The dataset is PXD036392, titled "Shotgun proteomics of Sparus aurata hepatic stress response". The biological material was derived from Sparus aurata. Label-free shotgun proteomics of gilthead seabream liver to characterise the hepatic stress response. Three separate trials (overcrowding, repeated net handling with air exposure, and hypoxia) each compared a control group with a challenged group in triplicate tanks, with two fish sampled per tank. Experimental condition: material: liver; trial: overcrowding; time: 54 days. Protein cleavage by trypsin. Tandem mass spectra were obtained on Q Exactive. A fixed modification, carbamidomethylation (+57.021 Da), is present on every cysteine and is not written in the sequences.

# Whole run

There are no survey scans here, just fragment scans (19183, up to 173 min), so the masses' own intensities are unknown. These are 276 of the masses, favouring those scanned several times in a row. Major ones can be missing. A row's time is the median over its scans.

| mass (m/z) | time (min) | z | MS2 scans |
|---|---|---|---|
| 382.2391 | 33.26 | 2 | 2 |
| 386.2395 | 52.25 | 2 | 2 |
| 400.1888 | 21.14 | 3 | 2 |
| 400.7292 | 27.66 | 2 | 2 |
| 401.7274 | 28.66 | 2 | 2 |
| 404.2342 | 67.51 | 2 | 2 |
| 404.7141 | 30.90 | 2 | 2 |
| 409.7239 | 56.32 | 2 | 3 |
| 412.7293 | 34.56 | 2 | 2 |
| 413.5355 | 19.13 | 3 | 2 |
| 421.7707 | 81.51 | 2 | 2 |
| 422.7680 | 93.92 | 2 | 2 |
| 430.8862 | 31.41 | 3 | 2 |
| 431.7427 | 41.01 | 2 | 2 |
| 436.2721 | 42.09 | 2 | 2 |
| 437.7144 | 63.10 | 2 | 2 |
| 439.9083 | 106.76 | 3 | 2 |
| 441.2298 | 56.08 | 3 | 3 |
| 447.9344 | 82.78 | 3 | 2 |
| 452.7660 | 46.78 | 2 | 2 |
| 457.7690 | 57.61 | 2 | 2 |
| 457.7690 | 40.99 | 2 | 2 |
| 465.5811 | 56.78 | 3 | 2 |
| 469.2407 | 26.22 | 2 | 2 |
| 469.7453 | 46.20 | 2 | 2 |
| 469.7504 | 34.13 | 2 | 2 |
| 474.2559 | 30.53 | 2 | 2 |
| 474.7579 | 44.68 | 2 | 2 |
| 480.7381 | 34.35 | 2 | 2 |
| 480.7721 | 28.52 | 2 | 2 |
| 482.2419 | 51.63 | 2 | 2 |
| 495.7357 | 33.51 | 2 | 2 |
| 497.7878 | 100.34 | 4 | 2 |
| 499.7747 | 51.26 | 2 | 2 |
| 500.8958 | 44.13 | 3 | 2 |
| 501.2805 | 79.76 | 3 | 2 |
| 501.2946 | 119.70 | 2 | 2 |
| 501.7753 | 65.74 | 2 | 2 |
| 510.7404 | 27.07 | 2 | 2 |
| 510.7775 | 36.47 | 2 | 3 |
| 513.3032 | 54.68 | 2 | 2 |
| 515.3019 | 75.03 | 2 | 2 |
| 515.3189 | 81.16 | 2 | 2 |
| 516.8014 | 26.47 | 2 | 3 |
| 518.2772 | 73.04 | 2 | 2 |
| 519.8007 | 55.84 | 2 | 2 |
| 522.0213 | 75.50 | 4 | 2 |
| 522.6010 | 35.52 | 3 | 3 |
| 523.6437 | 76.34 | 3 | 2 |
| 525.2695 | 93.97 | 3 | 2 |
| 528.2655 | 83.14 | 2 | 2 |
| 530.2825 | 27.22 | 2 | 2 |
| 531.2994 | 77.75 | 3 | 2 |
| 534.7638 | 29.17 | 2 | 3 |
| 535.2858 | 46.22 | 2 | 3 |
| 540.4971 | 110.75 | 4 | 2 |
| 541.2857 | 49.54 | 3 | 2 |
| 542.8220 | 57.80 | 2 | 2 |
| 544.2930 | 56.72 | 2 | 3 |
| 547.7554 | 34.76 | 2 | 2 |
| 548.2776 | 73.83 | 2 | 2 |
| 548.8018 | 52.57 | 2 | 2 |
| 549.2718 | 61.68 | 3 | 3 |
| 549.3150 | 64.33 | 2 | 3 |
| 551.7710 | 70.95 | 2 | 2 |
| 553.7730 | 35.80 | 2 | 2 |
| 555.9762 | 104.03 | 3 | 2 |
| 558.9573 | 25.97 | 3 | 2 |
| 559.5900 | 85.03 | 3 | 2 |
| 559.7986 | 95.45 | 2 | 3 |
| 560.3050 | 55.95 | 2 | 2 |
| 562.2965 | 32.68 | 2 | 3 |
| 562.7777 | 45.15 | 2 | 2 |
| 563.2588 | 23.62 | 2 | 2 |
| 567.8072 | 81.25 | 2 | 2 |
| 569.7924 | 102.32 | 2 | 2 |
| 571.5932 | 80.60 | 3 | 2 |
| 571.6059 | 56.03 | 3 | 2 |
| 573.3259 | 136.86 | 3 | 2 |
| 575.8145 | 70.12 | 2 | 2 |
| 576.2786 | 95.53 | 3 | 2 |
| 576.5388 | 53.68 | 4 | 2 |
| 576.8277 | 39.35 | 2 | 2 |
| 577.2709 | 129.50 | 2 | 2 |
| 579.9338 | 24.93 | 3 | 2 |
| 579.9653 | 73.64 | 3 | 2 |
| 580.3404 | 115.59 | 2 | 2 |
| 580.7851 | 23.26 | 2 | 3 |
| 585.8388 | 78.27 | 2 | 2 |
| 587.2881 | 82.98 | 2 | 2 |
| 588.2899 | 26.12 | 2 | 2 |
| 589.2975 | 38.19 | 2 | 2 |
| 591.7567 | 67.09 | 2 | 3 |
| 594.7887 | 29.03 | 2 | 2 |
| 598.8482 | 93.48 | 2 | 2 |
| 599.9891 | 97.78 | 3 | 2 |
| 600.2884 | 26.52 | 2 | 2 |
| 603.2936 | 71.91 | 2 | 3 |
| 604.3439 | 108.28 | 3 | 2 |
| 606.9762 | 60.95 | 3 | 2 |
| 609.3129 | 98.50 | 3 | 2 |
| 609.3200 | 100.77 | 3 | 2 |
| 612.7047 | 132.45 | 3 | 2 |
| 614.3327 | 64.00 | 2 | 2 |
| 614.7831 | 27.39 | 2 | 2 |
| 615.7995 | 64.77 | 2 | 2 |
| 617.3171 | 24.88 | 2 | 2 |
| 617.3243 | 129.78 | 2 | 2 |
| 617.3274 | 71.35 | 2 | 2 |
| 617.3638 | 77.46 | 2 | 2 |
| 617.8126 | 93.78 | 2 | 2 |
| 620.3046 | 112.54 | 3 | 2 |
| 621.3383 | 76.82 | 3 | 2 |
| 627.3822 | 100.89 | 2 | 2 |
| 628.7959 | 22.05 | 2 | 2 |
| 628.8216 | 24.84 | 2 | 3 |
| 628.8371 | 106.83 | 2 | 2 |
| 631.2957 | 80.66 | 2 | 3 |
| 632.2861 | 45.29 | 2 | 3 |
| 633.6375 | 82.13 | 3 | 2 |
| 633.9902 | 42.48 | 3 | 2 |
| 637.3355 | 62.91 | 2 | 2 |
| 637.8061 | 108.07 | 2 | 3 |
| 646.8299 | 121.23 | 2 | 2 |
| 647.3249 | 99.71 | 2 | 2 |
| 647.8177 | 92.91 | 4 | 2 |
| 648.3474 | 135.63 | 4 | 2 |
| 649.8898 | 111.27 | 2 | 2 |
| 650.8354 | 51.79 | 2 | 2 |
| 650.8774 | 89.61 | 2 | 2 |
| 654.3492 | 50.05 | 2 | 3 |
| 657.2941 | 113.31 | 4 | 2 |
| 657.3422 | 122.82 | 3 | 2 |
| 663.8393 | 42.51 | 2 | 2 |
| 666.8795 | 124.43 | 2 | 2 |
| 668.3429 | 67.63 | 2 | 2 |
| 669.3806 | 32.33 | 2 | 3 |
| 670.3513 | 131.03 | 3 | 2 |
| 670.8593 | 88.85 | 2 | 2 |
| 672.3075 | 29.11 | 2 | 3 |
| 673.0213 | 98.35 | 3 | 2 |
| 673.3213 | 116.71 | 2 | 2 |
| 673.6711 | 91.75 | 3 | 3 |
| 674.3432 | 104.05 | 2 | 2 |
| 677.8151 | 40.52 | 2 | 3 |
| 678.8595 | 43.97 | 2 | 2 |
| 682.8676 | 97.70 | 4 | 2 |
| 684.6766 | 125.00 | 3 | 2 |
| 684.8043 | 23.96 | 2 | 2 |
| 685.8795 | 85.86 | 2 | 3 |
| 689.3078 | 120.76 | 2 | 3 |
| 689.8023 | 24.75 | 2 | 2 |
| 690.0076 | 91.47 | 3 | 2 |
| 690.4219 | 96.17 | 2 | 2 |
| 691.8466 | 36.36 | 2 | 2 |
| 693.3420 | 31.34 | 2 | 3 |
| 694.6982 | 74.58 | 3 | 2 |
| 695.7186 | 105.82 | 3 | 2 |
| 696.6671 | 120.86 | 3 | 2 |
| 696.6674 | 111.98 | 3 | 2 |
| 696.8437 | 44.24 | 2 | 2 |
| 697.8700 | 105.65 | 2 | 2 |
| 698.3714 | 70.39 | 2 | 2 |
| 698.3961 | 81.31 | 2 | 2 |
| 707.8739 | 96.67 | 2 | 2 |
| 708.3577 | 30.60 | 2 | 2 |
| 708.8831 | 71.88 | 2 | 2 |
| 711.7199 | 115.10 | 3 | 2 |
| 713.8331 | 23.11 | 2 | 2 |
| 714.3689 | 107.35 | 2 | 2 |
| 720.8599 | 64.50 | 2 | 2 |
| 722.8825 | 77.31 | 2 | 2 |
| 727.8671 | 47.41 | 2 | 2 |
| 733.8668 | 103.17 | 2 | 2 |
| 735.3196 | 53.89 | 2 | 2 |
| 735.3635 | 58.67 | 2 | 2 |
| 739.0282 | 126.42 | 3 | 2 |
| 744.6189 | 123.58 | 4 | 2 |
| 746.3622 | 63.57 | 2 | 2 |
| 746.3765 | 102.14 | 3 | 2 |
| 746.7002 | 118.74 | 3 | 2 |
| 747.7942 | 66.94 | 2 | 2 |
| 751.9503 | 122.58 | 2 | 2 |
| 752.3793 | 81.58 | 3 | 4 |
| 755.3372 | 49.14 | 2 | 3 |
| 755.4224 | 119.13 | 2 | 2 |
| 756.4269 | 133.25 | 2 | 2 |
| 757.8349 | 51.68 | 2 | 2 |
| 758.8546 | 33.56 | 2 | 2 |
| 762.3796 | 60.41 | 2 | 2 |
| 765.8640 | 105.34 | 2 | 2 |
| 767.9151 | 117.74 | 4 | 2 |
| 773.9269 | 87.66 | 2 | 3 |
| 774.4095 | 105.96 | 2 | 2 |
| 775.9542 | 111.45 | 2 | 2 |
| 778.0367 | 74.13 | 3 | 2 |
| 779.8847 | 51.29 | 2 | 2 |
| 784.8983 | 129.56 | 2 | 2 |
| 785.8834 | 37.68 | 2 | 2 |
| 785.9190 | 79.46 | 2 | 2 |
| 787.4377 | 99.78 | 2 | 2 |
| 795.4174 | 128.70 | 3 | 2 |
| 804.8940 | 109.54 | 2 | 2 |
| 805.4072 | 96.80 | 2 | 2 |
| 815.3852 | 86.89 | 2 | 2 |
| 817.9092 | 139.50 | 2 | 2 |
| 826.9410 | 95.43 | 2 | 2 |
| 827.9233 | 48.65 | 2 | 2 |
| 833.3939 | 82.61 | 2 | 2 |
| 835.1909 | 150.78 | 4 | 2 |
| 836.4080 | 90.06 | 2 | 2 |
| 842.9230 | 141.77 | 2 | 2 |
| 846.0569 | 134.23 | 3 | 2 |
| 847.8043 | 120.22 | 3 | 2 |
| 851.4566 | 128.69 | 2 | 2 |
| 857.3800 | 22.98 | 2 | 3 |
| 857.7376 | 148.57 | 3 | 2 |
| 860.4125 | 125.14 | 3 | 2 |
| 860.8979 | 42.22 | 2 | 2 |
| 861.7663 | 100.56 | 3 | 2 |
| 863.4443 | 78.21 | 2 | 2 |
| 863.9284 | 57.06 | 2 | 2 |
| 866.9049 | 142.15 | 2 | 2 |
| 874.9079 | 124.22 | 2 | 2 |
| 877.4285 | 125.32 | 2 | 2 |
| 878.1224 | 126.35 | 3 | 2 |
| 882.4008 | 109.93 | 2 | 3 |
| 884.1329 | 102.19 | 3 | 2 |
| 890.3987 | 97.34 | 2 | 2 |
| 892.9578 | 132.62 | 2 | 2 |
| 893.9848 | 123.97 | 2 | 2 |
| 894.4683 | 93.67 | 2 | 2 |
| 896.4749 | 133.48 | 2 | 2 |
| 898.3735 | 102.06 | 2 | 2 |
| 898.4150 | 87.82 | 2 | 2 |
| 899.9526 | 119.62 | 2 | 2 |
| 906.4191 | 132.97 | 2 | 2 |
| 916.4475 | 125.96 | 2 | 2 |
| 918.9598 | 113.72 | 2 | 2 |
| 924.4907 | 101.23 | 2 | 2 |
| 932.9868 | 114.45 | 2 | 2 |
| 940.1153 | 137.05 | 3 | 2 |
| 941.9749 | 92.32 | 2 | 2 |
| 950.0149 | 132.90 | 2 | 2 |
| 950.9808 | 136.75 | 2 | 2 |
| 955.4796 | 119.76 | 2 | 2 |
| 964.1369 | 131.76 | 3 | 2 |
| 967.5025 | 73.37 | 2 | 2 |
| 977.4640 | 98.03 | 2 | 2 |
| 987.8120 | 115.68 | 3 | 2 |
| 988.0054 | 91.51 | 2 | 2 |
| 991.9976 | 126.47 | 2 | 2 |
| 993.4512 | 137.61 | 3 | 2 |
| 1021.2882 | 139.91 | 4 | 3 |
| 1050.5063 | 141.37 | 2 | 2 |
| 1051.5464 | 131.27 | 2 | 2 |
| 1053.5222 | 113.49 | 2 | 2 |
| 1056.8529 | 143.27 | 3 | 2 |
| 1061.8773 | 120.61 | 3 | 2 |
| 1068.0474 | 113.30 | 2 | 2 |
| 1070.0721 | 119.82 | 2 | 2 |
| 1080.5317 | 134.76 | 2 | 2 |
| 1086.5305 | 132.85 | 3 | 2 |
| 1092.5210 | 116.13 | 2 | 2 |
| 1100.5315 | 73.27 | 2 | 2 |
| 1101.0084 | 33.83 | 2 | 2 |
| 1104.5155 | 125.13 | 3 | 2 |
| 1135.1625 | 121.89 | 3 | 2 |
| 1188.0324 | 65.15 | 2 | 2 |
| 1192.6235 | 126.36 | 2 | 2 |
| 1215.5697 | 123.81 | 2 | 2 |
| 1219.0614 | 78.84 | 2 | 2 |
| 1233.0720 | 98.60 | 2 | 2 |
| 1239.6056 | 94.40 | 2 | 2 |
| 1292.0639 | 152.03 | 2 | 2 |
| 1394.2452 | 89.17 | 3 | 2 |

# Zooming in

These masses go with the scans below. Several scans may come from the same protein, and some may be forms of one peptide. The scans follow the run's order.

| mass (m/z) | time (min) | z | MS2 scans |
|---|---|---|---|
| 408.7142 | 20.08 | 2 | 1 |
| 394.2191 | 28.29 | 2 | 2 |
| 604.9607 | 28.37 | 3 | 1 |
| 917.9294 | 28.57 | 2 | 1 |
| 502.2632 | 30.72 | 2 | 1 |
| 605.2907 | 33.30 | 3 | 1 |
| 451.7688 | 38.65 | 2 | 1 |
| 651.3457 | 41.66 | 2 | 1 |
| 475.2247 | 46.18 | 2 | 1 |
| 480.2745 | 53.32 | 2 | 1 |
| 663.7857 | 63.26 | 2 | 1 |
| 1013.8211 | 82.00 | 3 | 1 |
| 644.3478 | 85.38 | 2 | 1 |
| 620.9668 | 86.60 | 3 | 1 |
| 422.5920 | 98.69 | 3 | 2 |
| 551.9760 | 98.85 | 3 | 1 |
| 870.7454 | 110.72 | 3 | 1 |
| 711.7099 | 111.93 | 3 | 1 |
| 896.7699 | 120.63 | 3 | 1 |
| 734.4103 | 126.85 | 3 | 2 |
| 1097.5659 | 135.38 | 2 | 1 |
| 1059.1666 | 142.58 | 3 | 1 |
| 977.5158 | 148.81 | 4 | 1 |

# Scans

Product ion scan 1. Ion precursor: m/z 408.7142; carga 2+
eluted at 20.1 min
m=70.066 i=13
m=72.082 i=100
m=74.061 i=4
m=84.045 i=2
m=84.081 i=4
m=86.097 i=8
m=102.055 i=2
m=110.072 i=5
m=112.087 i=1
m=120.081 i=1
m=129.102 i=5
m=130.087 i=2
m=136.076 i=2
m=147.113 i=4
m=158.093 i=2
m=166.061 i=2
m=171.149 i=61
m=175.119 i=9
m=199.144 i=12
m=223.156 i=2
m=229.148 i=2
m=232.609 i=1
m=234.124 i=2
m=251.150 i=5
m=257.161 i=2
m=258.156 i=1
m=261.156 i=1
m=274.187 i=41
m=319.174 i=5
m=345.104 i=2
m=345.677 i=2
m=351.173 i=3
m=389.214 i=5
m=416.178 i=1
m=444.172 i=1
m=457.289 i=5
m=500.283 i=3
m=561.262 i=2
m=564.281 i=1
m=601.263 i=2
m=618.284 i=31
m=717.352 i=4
Plausible peptides:
- VVGGDDVR (confident, 99%)
Protein: pancreatic elastase II (LOC115584397, A0A671X997)
Fragment matches:
ion	m/z
imm V	72.082
imm R-NH3	112.087
y1-NH3+	158.093
a2+	171.149
y1+	175.119
b2+	199.144
y2-NH3+	257.161
y2+	274.187
internal-GGDD	345.104
y3+	389.214
y5+	561.262
y6-NH3+	601.263
y6+	618.284
y7+	717.352

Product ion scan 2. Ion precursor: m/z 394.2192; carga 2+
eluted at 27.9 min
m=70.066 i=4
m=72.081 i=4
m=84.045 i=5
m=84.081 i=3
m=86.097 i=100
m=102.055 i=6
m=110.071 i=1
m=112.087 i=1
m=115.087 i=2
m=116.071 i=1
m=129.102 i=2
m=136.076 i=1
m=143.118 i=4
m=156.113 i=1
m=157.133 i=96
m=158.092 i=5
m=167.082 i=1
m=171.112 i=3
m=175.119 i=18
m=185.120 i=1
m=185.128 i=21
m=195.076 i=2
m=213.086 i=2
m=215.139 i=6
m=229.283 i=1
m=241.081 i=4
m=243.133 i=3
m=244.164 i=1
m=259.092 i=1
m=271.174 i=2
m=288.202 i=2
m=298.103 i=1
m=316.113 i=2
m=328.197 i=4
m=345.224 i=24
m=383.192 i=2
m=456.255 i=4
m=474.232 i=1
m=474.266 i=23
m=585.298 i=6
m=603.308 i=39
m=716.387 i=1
Plausible peptides:
- ALEEGLR (probable, 95%)
Protein: Pyruvate carboxylase (PC, A0A671YZ76)
Fragment matches:
ion	m/z
imm E-H2O	84.045
imm L/I	86.097
imm E	102.055
imm R-NH3	112.087
internal-GL-CO	143.118
a2+	157.133
y1-NH3+	158.092
internal-GL	171.112
y1+	175.119
b2+	185.128
internal-LE-CO	215.139
internal-EE-H2O	241.081
internal-LE	243.133
internal-EE	259.092
y2-NH3+	271.174
y2+	288.202
internal-EEG-H2O	298.103
internal-EEG	316.113
y3-NH3+	328.197
y3+	345.224
y4-H2O+	456.255
y4+	474.266
y5-H2O+	585.298
y5+	603.308
y6+	716.387

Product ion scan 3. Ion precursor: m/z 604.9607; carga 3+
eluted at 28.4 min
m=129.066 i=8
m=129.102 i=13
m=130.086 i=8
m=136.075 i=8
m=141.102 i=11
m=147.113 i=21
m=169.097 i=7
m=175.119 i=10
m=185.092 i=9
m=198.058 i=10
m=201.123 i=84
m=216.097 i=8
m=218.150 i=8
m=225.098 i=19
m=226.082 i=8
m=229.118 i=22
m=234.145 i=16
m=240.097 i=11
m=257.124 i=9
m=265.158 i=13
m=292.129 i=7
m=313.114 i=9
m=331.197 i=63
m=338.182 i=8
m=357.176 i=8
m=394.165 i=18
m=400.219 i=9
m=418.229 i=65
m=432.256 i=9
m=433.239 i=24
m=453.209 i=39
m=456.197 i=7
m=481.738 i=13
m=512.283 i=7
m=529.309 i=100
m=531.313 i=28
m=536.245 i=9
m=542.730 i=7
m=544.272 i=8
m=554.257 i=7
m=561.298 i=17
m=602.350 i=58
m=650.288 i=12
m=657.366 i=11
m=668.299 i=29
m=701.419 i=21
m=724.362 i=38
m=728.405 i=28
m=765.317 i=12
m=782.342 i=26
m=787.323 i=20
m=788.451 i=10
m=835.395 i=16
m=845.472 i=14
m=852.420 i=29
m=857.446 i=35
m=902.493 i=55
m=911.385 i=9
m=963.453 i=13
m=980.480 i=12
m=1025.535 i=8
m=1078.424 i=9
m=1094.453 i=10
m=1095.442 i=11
Plausible peptides:
- HSLDTNNEGGSVAISPSK (confident, 99%)
Protein: pancreatic elastase II (LOC115584397, A0A671X997)
Fragment matches:
ion	m/z
y1-H2O+	129.102
y1-NH3+	130.086
y1+	147.113
internal-SP	185.092
internal-SL	201.123
internal-TN	216.097
b2+	225.098
internal-LD	229.118
y2+	234.145
y3+	331.197
b3+	338.182
y4-H2O+	400.219
y4+	418.229
b4+	453.209
b8++	456.197
y5+	531.313
b5-H2O+	536.245
b5+	554.257
y6+	602.350
b6-H2O+	650.288
b6+	668.299
y7+	701.419
b7-NH3+	765.317
b7+	782.342
y8+	788.451
y9+	845.472
y10+	902.493
b8+	911.385
b11-H2O+	1094.453
b11-NH3+	1095.442

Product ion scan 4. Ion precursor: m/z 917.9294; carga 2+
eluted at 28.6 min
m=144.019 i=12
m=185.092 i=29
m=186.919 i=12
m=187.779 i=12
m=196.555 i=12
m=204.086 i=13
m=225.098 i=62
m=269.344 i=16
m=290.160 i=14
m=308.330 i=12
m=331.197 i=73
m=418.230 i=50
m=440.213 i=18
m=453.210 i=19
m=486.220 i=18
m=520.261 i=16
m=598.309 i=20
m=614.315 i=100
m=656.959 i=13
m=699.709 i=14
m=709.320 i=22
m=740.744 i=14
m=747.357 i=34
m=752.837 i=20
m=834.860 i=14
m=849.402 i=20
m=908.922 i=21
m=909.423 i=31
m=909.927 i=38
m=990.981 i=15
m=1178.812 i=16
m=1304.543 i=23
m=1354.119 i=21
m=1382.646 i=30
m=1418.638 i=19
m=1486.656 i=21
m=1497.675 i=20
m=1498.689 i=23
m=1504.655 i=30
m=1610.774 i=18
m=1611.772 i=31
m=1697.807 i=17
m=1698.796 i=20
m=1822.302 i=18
Plausible peptides:
- HSLDTNNEGGSVAISPSK, carrying a sodium ion in place of a proton (+21.982 Da) at an undetermined site (possible, 40%)
- none of these (possible, 60%)
Protein: pancreatic elastase II (LOC115584397, A0A671X997), if the peptide is right
Fragment matches:
ion	m/z
internal-SP	185.092
b2+	225.098
y3+	331.197
y4+	418.230
b4+	453.210
b14++	709.320
b15++	752.837
y17++	849.402
precursor-H2O++	908.922
precursor-NH3++	909.423
precursor-NH3++ M+1	909.927
b13+	1304.543
y14+	1382.646
b15-H2O+	1486.656
y15+	1497.675
y15+ M+1	1498.689
b15+	1504.655
y16+	1610.774
y16+ M+1	1611.772
y17+	1697.807

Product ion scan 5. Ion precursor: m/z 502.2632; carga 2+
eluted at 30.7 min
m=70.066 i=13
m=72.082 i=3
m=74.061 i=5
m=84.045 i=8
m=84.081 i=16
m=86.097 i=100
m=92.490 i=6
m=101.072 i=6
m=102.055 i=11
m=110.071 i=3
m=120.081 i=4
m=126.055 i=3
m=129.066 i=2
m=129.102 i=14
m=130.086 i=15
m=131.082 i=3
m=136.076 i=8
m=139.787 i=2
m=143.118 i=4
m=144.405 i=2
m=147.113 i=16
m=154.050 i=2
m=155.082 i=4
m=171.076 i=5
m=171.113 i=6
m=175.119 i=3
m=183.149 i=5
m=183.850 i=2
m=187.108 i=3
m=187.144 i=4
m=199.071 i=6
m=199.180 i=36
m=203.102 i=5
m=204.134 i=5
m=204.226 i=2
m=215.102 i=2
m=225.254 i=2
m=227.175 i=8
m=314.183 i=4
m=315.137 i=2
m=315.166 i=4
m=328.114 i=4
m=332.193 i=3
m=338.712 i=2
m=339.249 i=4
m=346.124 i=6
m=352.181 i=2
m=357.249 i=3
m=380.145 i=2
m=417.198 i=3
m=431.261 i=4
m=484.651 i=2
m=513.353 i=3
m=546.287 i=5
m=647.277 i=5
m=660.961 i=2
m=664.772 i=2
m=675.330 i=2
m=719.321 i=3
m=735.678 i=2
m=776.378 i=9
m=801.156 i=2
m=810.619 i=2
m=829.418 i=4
Plausible peptides:
- (pyro)-QSEYRPIK (probable, 95%)
Protein: Pyruvate carboxylase (PC, A0A671YZ76)
Fragment matches:
ion	m/z
imm P	70.066
a1+	84.045
imm K-NH3	84.081
imm L/I	86.097
imm Q	101.072
imm E	102.055
y1-H2O+	129.102
y1-NH3+	130.086
imm Y	136.076
y1+	147.113
a2+	171.076
b2+	199.071
b5-H2O++	315.137
b3+	328.114
y5++	338.712
y3+	357.249
internal-SEY	380.145
y4+	513.353
b5+	647.277
Apparently also in the isolation window: LITEDVQGK, charge 2, m/z 501.78; its peaks: y2+ 204.134, b2+ 227.175, y3+ 332.193, y4+ 431.261, y5+ 546.287, y6+ 675.330, y7+ 776.378

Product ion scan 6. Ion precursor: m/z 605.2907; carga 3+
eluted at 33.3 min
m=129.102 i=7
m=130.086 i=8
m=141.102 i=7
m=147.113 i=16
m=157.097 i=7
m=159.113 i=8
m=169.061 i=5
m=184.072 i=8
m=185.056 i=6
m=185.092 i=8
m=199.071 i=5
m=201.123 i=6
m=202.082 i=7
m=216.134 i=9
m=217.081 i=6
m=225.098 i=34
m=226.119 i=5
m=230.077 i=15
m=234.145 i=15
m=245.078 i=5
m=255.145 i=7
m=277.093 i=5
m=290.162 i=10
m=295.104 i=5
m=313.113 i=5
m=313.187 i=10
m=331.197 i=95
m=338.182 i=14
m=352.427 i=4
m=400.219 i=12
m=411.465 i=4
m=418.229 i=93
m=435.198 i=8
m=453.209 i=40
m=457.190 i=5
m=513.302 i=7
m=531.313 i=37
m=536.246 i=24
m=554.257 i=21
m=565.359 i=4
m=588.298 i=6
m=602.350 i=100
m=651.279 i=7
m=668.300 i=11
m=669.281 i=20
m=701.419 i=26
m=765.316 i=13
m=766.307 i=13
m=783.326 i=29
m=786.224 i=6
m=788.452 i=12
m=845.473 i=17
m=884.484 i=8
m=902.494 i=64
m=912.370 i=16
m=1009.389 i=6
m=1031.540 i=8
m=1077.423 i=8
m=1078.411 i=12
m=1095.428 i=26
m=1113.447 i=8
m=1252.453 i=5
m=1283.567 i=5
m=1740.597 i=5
Relative to scan 3, this peptide measures about 0.99 Da heavier. The peaks in common include scan 3's y3+, y4+, y5+, y6+, y7+, y8+, y9+ and y10+. Moved by the same mass: that scan's b6+ to 669.281, b7+ to 783.326, b8+ to 912.370.
Plausible peptides:
- HSLDTN(deam)NEGGSVAISPSK (probable, 85%)
- HSLDTNN(deam)EGGSVAISPSK (unlikely, 15%)
The fragments leave the site open.
Protein: pancreatic elastase II (LOC115584397, A0A671X997)
Fragment matches (best match):
ion	m/z
y1-H2O+	129.102
y1-NH3+	130.086
y1+	147.113
y3-H2O++	157.097
internal-GGS-H2O	184.072
internal-SP	185.092
internal-DT-H2O	199.071
internal-SL	201.123
internal-GGS	202.082
y2-H2O+	216.134
internal-DT	217.081
b2+	225.098
internal-N(deam)N	230.077
y2+	234.145
y3-H2O+	313.187
y3+	331.197
b3+	338.182
y4-H2O+	400.219
y4+	418.229
b4-H2O+	435.198
b4+	453.209
y5-H2O+	513.302
y5+	531.313
b5-H2O+	536.246
b5+	554.257
y6+	602.350
b6-H2O+	651.279
b6+	669.281
y7+	701.419
b7-H2O+	765.316
b7-NH3+	766.307
b7+	783.326
y8+	788.452
y9+	845.473
y10-H2O+	884.484
y10+	902.494
b8+	912.370
b10-NH3+	1009.389
y11+	1031.540
b11-H2O+	1095.428
b11+	1113.447

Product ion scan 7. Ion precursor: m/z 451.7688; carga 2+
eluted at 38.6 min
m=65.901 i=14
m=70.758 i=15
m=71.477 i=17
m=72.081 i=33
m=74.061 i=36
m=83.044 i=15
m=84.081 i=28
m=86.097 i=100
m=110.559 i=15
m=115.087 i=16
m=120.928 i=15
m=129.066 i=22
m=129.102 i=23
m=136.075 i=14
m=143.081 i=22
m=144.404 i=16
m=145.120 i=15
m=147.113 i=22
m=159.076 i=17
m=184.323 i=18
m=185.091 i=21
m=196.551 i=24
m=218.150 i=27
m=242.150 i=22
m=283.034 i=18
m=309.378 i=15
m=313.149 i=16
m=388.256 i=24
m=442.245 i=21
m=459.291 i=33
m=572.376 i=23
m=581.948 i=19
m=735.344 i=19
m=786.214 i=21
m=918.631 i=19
Plausible peptides:
- AGTTLAGLAK (confident, 99%)
Protein: Acetyl-CoA acyltransferase 1 (ACAA1, A0A671VMM4)
Fragment matches:
ion	m/z
imm T	74.061
imm K-NH3	84.081
imm L/I	86.097
b2+	129.066
y1-H2O+	129.102
y1+	147.113
y2+	218.150
internal-LAG	242.150
b4-H2O+	313.149
y4+	388.256
y5+	459.291
y6+	572.376

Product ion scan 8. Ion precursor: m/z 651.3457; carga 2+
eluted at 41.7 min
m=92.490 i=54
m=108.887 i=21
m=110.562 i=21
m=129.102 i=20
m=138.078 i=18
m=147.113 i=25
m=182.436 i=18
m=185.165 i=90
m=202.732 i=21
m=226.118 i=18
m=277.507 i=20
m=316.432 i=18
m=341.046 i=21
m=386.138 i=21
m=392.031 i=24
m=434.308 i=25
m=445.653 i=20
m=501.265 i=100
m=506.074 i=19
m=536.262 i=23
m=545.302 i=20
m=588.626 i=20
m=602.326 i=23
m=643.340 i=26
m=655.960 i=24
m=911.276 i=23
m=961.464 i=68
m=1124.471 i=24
Plausible peptides:
- LVQGFNAAPQEK (probable, 90%)
Protein: MMS19 nucleotide excision repair protein (MMS19, A0A671TTN8)
Fragment matches:
ion	m/z
y1-H2O+	129.102
y1+	147.113
a2+	185.165
internal-PQ	226.118
y4+	501.265
y10-H2O++	536.262
b5+	545.302
y6+	643.340
y9+	961.464

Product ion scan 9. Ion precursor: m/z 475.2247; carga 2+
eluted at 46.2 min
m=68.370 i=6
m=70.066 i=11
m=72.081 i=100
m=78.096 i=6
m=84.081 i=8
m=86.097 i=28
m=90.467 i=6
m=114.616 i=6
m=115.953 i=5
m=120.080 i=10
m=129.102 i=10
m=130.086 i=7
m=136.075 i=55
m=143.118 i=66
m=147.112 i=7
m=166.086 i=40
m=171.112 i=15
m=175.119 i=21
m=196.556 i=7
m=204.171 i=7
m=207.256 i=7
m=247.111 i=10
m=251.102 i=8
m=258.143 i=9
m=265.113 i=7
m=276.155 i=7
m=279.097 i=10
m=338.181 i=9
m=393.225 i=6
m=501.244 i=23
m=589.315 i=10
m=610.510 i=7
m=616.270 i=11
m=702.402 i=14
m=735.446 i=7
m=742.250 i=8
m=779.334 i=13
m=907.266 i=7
Plausible peptides:
- AVYDYYR (confident, 99%)
Protein: (S)-2-hydroxy-acid oxidase (hao1, A0A671VAE1)
Fragment matches:
ion	m/z
imm V	72.081
imm Y	136.075
a2+	143.118
b2+	171.112
y1+	175.119
internal-YD-CO	251.102
internal-YD	279.097
y2+	338.181
y3+	501.244
y4+	616.270
y5+	779.334

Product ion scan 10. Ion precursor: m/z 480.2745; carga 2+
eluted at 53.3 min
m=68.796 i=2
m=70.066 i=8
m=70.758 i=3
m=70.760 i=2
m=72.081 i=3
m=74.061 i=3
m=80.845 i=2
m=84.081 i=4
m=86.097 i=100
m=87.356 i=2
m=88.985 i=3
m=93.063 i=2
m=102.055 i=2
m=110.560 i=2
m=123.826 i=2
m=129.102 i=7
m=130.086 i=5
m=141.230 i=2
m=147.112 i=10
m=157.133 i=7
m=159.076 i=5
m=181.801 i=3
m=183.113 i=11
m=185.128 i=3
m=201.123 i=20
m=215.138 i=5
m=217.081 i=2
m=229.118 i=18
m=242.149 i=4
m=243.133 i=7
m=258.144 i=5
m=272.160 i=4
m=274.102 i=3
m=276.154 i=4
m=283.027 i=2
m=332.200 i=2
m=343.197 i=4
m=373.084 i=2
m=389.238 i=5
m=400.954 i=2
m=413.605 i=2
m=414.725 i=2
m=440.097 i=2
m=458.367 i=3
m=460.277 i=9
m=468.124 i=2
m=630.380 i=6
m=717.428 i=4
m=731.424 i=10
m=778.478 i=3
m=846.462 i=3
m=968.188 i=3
Plausible peptides:
- LDTGIALEK (confident, 99%)
Protein: Pyruvate carboxylase (PC, A0A671YZ76)
Fragment matches:
ion	m/z
imm T	74.061
imm K-NH3	84.081
imm L/I	86.097
imm E	102.055
y1-H2O+	129.102
y1-NH3+	130.086
y1+	147.112
internal-IA-CO	157.133
internal-TG	159.076
internal-IA	185.128
a2+	201.123
internal-LE-CO	215.138
internal-DT	217.081
b2+	229.118
internal-GIA	242.149
internal-LE	243.133
y2-H2O+	258.144
internal-TGI	272.160
internal-DTG	274.102
y2+	276.154
internal-TGIA	343.197
y3+	389.238
y8-H2O++	414.725
y4+	460.277
y6+	630.380
y7+	731.424
y8+	846.462

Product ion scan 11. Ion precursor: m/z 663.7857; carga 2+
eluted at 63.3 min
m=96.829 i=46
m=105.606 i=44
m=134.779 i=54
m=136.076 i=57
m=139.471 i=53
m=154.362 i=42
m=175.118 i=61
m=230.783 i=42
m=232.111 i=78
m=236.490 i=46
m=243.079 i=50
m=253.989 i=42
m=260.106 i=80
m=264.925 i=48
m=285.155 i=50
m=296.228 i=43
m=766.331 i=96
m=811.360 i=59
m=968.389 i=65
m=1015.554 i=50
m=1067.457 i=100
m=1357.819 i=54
Plausible peptides:
- VCVSDFEDEAR (probable, 90%)
Protein: (S)-2-hydroxy-acid oxidase (hao1, A0A671VAE1)
Fragment matches:
ion	m/z
y1+	175.118
a2+	232.111
b2+	260.106
y6+	766.331
y8+	968.389
y9+	1067.457

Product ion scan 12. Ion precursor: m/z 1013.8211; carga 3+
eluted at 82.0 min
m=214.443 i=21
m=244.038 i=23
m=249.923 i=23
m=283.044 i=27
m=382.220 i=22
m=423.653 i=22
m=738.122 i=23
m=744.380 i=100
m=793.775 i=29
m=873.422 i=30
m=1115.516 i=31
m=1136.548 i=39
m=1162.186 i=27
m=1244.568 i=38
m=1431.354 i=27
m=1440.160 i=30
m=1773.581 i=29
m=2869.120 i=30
Plausible peptides:
- GPARPPSSMPASPGYTQLEQNEPMNNLR (possible, 60%)
- none of these (possible, 40%)
Protein: Soluble calcium-activated nucleotidase 1 (CANT1, A0A671YTD1), if the peptide is right
Fragment matches:
ion	m/z
b4+	382.220
y6+	744.380
y7+	873.422
y9+	1115.516
b12+	1136.548
y10+	1244.568

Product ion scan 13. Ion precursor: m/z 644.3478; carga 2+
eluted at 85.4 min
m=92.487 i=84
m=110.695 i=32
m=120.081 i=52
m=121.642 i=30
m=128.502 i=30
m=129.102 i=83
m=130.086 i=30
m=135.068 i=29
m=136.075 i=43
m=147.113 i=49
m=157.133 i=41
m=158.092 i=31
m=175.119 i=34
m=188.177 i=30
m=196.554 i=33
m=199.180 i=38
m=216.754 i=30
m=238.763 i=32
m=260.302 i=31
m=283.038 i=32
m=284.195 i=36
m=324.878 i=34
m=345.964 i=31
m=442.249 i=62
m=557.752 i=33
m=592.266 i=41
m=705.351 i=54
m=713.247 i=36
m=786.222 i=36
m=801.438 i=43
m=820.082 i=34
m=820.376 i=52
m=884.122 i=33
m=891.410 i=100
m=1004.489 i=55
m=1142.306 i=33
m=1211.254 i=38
Plausible peptides:
- IGIIADLDTNSR (confident, 99%)
Protein: Soluble calcium-activated nucleotidase 1 (CANT1, A0A671YTD1)
Fragment matches:
ion	m/z
y1-NH3+	158.092
y1+	175.119
b3+	284.195
y5+	592.266
y6+	705.351
y7+	820.376
y8+	891.410
y9+	1004.489

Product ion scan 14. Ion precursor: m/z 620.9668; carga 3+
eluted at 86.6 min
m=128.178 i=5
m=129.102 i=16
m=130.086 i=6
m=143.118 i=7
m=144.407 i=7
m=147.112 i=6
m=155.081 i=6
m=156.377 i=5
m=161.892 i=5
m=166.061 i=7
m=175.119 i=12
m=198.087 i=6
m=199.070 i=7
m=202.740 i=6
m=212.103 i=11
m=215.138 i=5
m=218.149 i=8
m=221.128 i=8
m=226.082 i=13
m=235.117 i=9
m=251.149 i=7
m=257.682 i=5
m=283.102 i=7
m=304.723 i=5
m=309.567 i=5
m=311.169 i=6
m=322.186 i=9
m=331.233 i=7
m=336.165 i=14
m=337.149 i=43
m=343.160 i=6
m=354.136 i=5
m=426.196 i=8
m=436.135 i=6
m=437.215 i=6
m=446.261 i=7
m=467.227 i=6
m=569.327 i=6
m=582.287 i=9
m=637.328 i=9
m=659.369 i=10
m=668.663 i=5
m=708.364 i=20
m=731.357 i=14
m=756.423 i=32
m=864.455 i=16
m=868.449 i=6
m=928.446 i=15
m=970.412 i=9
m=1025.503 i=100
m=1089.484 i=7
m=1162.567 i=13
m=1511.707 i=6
Plausible peptides:
- ENGVDAIHPGYGFLSER (probable, 90%)
Protein: Pyruvate carboxylase (PC, A0A671YZ76)
Fragment matches:
ion	m/z
y1+	175.119
b2-H2O+	226.082
b3-H2O+	283.102
internal-AIH	322.186
internal-GVDA	343.160
internal-DAIH	437.215
b9++	467.227
y6+	708.364
y13++	731.357
y8+	928.446
y9+	1025.503
y10+	1162.567

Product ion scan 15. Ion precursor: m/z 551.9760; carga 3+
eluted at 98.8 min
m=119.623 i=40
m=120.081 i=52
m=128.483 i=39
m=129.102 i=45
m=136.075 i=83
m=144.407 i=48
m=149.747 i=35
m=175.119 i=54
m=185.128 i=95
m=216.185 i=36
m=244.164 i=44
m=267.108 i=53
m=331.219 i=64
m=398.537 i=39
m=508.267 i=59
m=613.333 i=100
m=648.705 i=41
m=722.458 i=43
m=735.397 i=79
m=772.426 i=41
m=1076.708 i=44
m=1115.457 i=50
Plausible peptides:
- IALMPLLQAEQDRR (probable, 90%)
Protein: NADH dehydrogenase [ubiquinone] 1 alpha subcomplex subunit 13 (NDUFA13, A0A0F6MWZ1)
Fragment matches:
ion	m/z
y1+	175.119
b2+	185.128
y2+	331.219
y8++	508.267
y10++	613.333
y12++	735.397

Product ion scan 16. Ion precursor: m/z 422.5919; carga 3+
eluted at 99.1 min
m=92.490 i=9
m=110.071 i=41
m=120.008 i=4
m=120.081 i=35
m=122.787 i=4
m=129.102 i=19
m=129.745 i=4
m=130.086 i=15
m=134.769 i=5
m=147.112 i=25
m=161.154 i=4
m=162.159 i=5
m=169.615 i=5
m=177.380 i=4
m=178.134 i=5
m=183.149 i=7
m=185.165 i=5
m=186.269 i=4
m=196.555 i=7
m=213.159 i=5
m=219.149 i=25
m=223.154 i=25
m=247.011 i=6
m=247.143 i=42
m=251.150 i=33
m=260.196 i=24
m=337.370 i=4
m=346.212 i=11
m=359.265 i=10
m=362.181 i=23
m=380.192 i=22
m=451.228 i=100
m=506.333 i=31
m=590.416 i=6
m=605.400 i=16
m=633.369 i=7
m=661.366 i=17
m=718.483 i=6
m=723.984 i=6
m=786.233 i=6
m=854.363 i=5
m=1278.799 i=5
Plausible peptides:
- HIEAPLVFVIK (confident, 99%)
Protein: Thiol methyltransferase 1A (TMT1A, A0A671XVH7)
Fragment matches:
ion	m/z
imm H	110.071
imm F	120.081
y1-H2O+	129.102
y1-NH3+	130.086
y1+	147.112
internal-LV-CO	185.165
internal-LV	213.159
internal-VF-CO	219.149
a2+	223.154
internal-VF	247.143
b2+	251.150
y2+	260.196
internal-VFV	346.212
y3+	359.265
b3-H2O+	362.181
b3+	380.192
b4+	451.228
y4+	506.333
y5+	605.400
a6+	633.369
b6+	661.366
y6+	718.483

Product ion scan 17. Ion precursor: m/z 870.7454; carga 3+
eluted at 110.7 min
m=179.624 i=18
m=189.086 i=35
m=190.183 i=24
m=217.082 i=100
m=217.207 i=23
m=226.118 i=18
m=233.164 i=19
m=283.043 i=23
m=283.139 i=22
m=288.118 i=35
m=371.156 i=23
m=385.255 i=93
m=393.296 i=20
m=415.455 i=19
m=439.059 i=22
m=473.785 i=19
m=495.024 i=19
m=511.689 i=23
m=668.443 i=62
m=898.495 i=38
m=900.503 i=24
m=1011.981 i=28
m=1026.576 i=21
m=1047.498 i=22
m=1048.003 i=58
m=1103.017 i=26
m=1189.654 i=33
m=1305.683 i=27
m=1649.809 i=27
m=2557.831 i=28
Plausible peptides:
- SEATQAMELSEEDYKDDGLIPLR (probable, 90%)
Protein: Thioredoxin-like 1 (TXNL1, A0A671V7N9)
Fragment matches:
ion	m/z
a2+	189.086
b2+	217.082
b3+	288.118
b4-H2O+	371.156
y3+	385.255
y6+	668.443
y8+	898.495
y17++	1011.981
y18++	1047.498
y19-NH3++	1103.017
y10+	1189.654
y14+	1649.809

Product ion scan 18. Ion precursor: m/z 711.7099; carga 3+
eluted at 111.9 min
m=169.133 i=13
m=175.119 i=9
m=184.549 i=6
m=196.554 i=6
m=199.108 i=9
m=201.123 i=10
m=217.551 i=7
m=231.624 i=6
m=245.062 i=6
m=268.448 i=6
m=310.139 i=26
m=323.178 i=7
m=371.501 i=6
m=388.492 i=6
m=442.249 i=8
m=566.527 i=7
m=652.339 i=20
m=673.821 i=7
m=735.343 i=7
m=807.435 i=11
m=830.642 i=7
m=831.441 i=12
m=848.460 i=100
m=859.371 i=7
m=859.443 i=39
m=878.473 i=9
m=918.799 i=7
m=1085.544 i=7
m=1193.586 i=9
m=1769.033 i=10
Plausible peptides:
- VAHFLSGFPETVPVYTVNR (probable, 90%)
Protein: Acetyl-CoA acyltransferase 1 (ACAA1, A0A671VMM4)
Fragment matches:
ion	m/z
y1+	175.119
internal-LS	201.123
y5+	652.339
y7-NH3+	831.441
y7+	848.460
b8+	859.443
b10+	1085.544

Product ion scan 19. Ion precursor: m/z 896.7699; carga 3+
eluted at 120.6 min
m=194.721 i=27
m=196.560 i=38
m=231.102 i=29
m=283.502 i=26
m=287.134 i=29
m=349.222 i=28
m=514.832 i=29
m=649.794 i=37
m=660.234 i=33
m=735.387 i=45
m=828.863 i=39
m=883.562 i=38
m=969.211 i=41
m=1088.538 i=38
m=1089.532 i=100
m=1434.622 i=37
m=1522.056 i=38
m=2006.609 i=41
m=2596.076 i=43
Plausible peptides: not identified

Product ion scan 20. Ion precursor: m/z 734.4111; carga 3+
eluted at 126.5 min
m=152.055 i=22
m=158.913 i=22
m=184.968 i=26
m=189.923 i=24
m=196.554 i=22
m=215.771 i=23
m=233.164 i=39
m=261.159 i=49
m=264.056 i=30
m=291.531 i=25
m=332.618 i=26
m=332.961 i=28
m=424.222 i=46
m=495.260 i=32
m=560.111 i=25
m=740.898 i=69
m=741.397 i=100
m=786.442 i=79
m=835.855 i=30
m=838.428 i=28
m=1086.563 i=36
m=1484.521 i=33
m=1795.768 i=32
Plausible peptides:
- LFYLALPPTVYHPVSTNIR (probable, 90%)
Protein: Glucose-6-phosphate 1-dehydrogenase (G6PD, A0A671XWC8)
Fragment matches:
ion	m/z
a2+	233.164
b2+	261.159
b3+	424.222
internal-FYLA	495.260
y13++	740.898
y13++ M+1	741.397
y7+	786.442
y9+	1086.563

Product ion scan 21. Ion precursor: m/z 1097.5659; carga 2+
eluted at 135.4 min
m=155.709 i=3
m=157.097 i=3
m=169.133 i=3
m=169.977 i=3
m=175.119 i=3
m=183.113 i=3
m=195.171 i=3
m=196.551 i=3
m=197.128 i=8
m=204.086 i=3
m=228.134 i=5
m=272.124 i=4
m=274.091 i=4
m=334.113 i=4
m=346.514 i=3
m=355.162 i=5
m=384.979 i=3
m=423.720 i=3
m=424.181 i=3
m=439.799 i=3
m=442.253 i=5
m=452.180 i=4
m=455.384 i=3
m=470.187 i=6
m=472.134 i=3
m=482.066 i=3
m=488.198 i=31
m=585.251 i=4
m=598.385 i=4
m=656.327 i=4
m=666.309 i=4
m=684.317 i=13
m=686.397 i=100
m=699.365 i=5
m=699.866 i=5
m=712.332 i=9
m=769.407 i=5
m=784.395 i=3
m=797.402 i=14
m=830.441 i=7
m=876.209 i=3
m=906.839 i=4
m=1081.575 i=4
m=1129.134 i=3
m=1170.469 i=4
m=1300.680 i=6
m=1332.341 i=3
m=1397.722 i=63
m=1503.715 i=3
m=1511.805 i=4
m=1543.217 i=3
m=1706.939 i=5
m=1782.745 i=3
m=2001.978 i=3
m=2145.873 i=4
Plausible peptides:
- PSSTDPVIPPITMGDPPIGFR (probable, 90%)
Protein: Pyruvate carboxylase (PC, A0A671YZ76)
Fragment matches:
ion	m/z
a2+	157.097
internal-PV-CO	169.133
y1+	175.119
internal-PV	197.128
b3+	272.124
b4-H2O+	355.162
b5-H2O+	470.187
b5+	488.198
b6+	585.251
a7+	656.327
b7-H2O+	666.309
b7+	684.317
y6+	686.397
y13++	699.365
y13++ M+1	699.866
a8+	769.407
y7-NH3+	784.395
b8+	797.402
y12+	1300.680
y13+	1397.722
y16+	1706.939

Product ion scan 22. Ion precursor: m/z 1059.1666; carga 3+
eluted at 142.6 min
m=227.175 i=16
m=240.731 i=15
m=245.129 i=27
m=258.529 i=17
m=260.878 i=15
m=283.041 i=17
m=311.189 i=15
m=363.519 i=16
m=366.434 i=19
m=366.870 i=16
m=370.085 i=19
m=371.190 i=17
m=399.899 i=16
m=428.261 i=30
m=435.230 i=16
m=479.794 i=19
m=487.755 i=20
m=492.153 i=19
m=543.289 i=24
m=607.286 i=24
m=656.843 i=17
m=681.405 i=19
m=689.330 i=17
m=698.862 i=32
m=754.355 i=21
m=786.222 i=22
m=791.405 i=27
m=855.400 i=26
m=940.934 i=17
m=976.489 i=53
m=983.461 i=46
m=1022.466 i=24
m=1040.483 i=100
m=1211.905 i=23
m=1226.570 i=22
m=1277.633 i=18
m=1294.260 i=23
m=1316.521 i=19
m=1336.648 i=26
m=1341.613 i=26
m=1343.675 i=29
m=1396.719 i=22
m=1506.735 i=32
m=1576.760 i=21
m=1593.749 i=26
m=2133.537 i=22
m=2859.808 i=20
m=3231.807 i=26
Plausible peptides:
- ISPFVSHNFSNLYSLENWGGATFDVAM(ox)R (probable, 90%)
Protein: Pyruvate carboxylase (PC, A0A671YZ76)
Fragment matches:
ion	m/z
y4-CH4SO+	428.261
y5-CH4SO+	543.289
y5+	607.286
y6+	754.355
y7-CH4SO+	791.405
y7+	855.400
y10-CH4SO+	976.489
y9+	983.461
y10-H2O+	1022.466
y10+	1040.483
y11+	1226.570
b12+	1343.675
b13+	1506.735

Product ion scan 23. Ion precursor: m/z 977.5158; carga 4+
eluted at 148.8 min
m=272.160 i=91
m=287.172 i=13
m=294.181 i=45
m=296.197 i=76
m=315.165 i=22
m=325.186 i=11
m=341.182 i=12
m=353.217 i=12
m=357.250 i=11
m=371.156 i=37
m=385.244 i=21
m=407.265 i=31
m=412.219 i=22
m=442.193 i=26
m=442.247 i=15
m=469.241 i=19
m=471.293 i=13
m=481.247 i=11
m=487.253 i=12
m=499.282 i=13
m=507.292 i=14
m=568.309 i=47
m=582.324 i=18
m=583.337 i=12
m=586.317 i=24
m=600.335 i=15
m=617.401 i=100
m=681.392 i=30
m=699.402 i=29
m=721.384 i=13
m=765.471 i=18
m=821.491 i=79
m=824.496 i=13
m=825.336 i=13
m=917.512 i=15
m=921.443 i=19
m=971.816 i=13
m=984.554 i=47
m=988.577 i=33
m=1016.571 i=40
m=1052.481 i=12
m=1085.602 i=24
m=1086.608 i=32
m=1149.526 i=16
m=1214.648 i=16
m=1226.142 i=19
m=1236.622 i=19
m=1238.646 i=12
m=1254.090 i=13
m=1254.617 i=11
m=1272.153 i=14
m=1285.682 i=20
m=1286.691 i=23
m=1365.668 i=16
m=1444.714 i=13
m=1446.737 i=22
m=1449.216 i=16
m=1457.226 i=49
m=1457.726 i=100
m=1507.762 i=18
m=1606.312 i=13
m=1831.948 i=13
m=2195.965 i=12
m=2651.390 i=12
Plausible peptides:
- SLAISAGVPVVPGTDAPIASLHEAQAFAETYGFPIIFK and a sodium ion in place of a proton (+21.982 Da), position not fixed by the fragments (possible, 40%)
- none of these (possible, 60%)
Protein: Pyruvate carboxylase (PC, A0A671YZ76), if the peptide is right
Fragment matches:
ion	m/z
b3+	272.160
y2+	294.181
internal-VPV	296.197
internal-SAGV	315.165
internal-AGVP	325.186
internal-GVPV	353.217
a4+	357.250
internal-PGTD	371.156
b4+	385.244
y3+	407.265
internal-PGTDA	442.193
internal-FPII	471.293
b7-H2O+	582.324
b7+	600.335
y5+	617.401
b8-H2O+	681.392
b8+	699.402
y7+	821.491
y27+++	971.816
y8+	984.554
y9+	1085.602
y9+ M+1	1086.608
y10+	1214.648
y22++	1236.622
y23++	1272.153
y11+	1285.682
y11+ M+1	1286.691
y27++	1457.226
y27++ M+1	1457.726

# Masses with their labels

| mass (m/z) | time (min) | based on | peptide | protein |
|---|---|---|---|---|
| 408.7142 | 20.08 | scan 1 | VVGGDDVR | pancreatic elastase II (A0A671X997) |
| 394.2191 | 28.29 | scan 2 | ALEEGLR | Pyruvate carboxylase (A0A671YZ76) |
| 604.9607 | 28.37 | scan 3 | HSLDTNNEGGSVAISPSK | pancreatic elastase II (A0A671X997) |
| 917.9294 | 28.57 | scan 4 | HSLDTNNEGGSVAISPSK with a sodium ion in place of a proton (+21.982 Da); the site is not settled (only a guess) | pancreatic elastase II (A0A671X997), if the peptide is right |
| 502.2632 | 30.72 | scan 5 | (pyro)-QSEYRPIK | Pyruvate carboxylase (A0A671YZ76) |
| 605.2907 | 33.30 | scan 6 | HSLDTN(deam)NEGGSVAISPSK (site uncertain) | pancreatic elastase II (A0A671X997) |
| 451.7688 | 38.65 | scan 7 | AGTTLAGLAK | ACAA1 |
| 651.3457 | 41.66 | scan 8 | LVQGFNAAPQEK | MMS19 |
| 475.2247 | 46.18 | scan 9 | AVYDYYR | hao1 |
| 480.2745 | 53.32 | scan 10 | LDTGIALEK | Pyruvate carboxylase (A0A671YZ76) |
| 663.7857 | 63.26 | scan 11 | VCVSDFEDEAR | hao1 |
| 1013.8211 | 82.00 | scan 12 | GPARPPSSMPASPGYTQLEQNEPMNNLR (uncertain) | CANT1, if the peptide is right |
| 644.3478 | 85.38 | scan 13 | IGIIADLDTNSR | CANT1 |
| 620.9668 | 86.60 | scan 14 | ENGVDAIHPGYGFLSER | Pyruvate carboxylase (A0A671YZ76) |
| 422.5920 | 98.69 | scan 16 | HIEAPLVFVIK | TMT1A |
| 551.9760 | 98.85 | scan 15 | IALMPLLQAEQDRR | NDUFA13 |
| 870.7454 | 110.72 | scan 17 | SEATQAMELSEEDYKDDGLIPLR | TXNL1 |
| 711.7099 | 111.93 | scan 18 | VAHFLSGFPETVPVYTVNR | ACAA1 |
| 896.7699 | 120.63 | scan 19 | no label | - |
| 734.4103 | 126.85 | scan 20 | LFYLALPPTVYHPVSTNIR | G6PD |
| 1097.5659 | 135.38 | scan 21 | PSSTDPVIPPITMGDPPIGFR | Pyruvate carboxylase (A0A671YZ76) |
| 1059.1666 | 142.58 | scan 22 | ISPFVSHNFSNLYSLENWGGATFDVAM(ox)R | Pyruvate carboxylase (A0A671YZ76) |
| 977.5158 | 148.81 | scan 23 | SLAISAGVPVVPGTDAPIASLHEAQAFAETYGFPIIFK + a sodium ion in place of a proton (+21.982 Da) (site open) (only a guess) | Pyruvate carboxylase (A0A671YZ76), if the peptide is right |

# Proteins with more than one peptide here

- Scans 1, 3 and 6: 2 peptides of pancreatic elastase II (LOC115584397, A0A671X997). These scans cover residues 30-37 and 88-105 of its 268 residues. Scan 4 may belong here too.
- Scans 2, 5, 10, 14, 21 and 22: 6 peptides of Pyruvate carboxylase (PC, A0A671YZ76). These scans cover residues 38-45, 115-131, 529-549, 597-624, 829-837 and 996-1002 of its 1186 residues. Scan 23 may belong here too.
- Scans 7 and 18: 2 peptides of Acetyl-CoA acyltransferase 1 (ACAA1, A0A671VMM4). These scans cover residues 101-119 and 248-257 of its 422 residues.
- Scans 9 and 11: 2 peptides of (S)-2-hydroxy-acid oxidase (hao1, A0A671VAE1). These scans cover residues 6-16 and 22-28 of its 373 residues.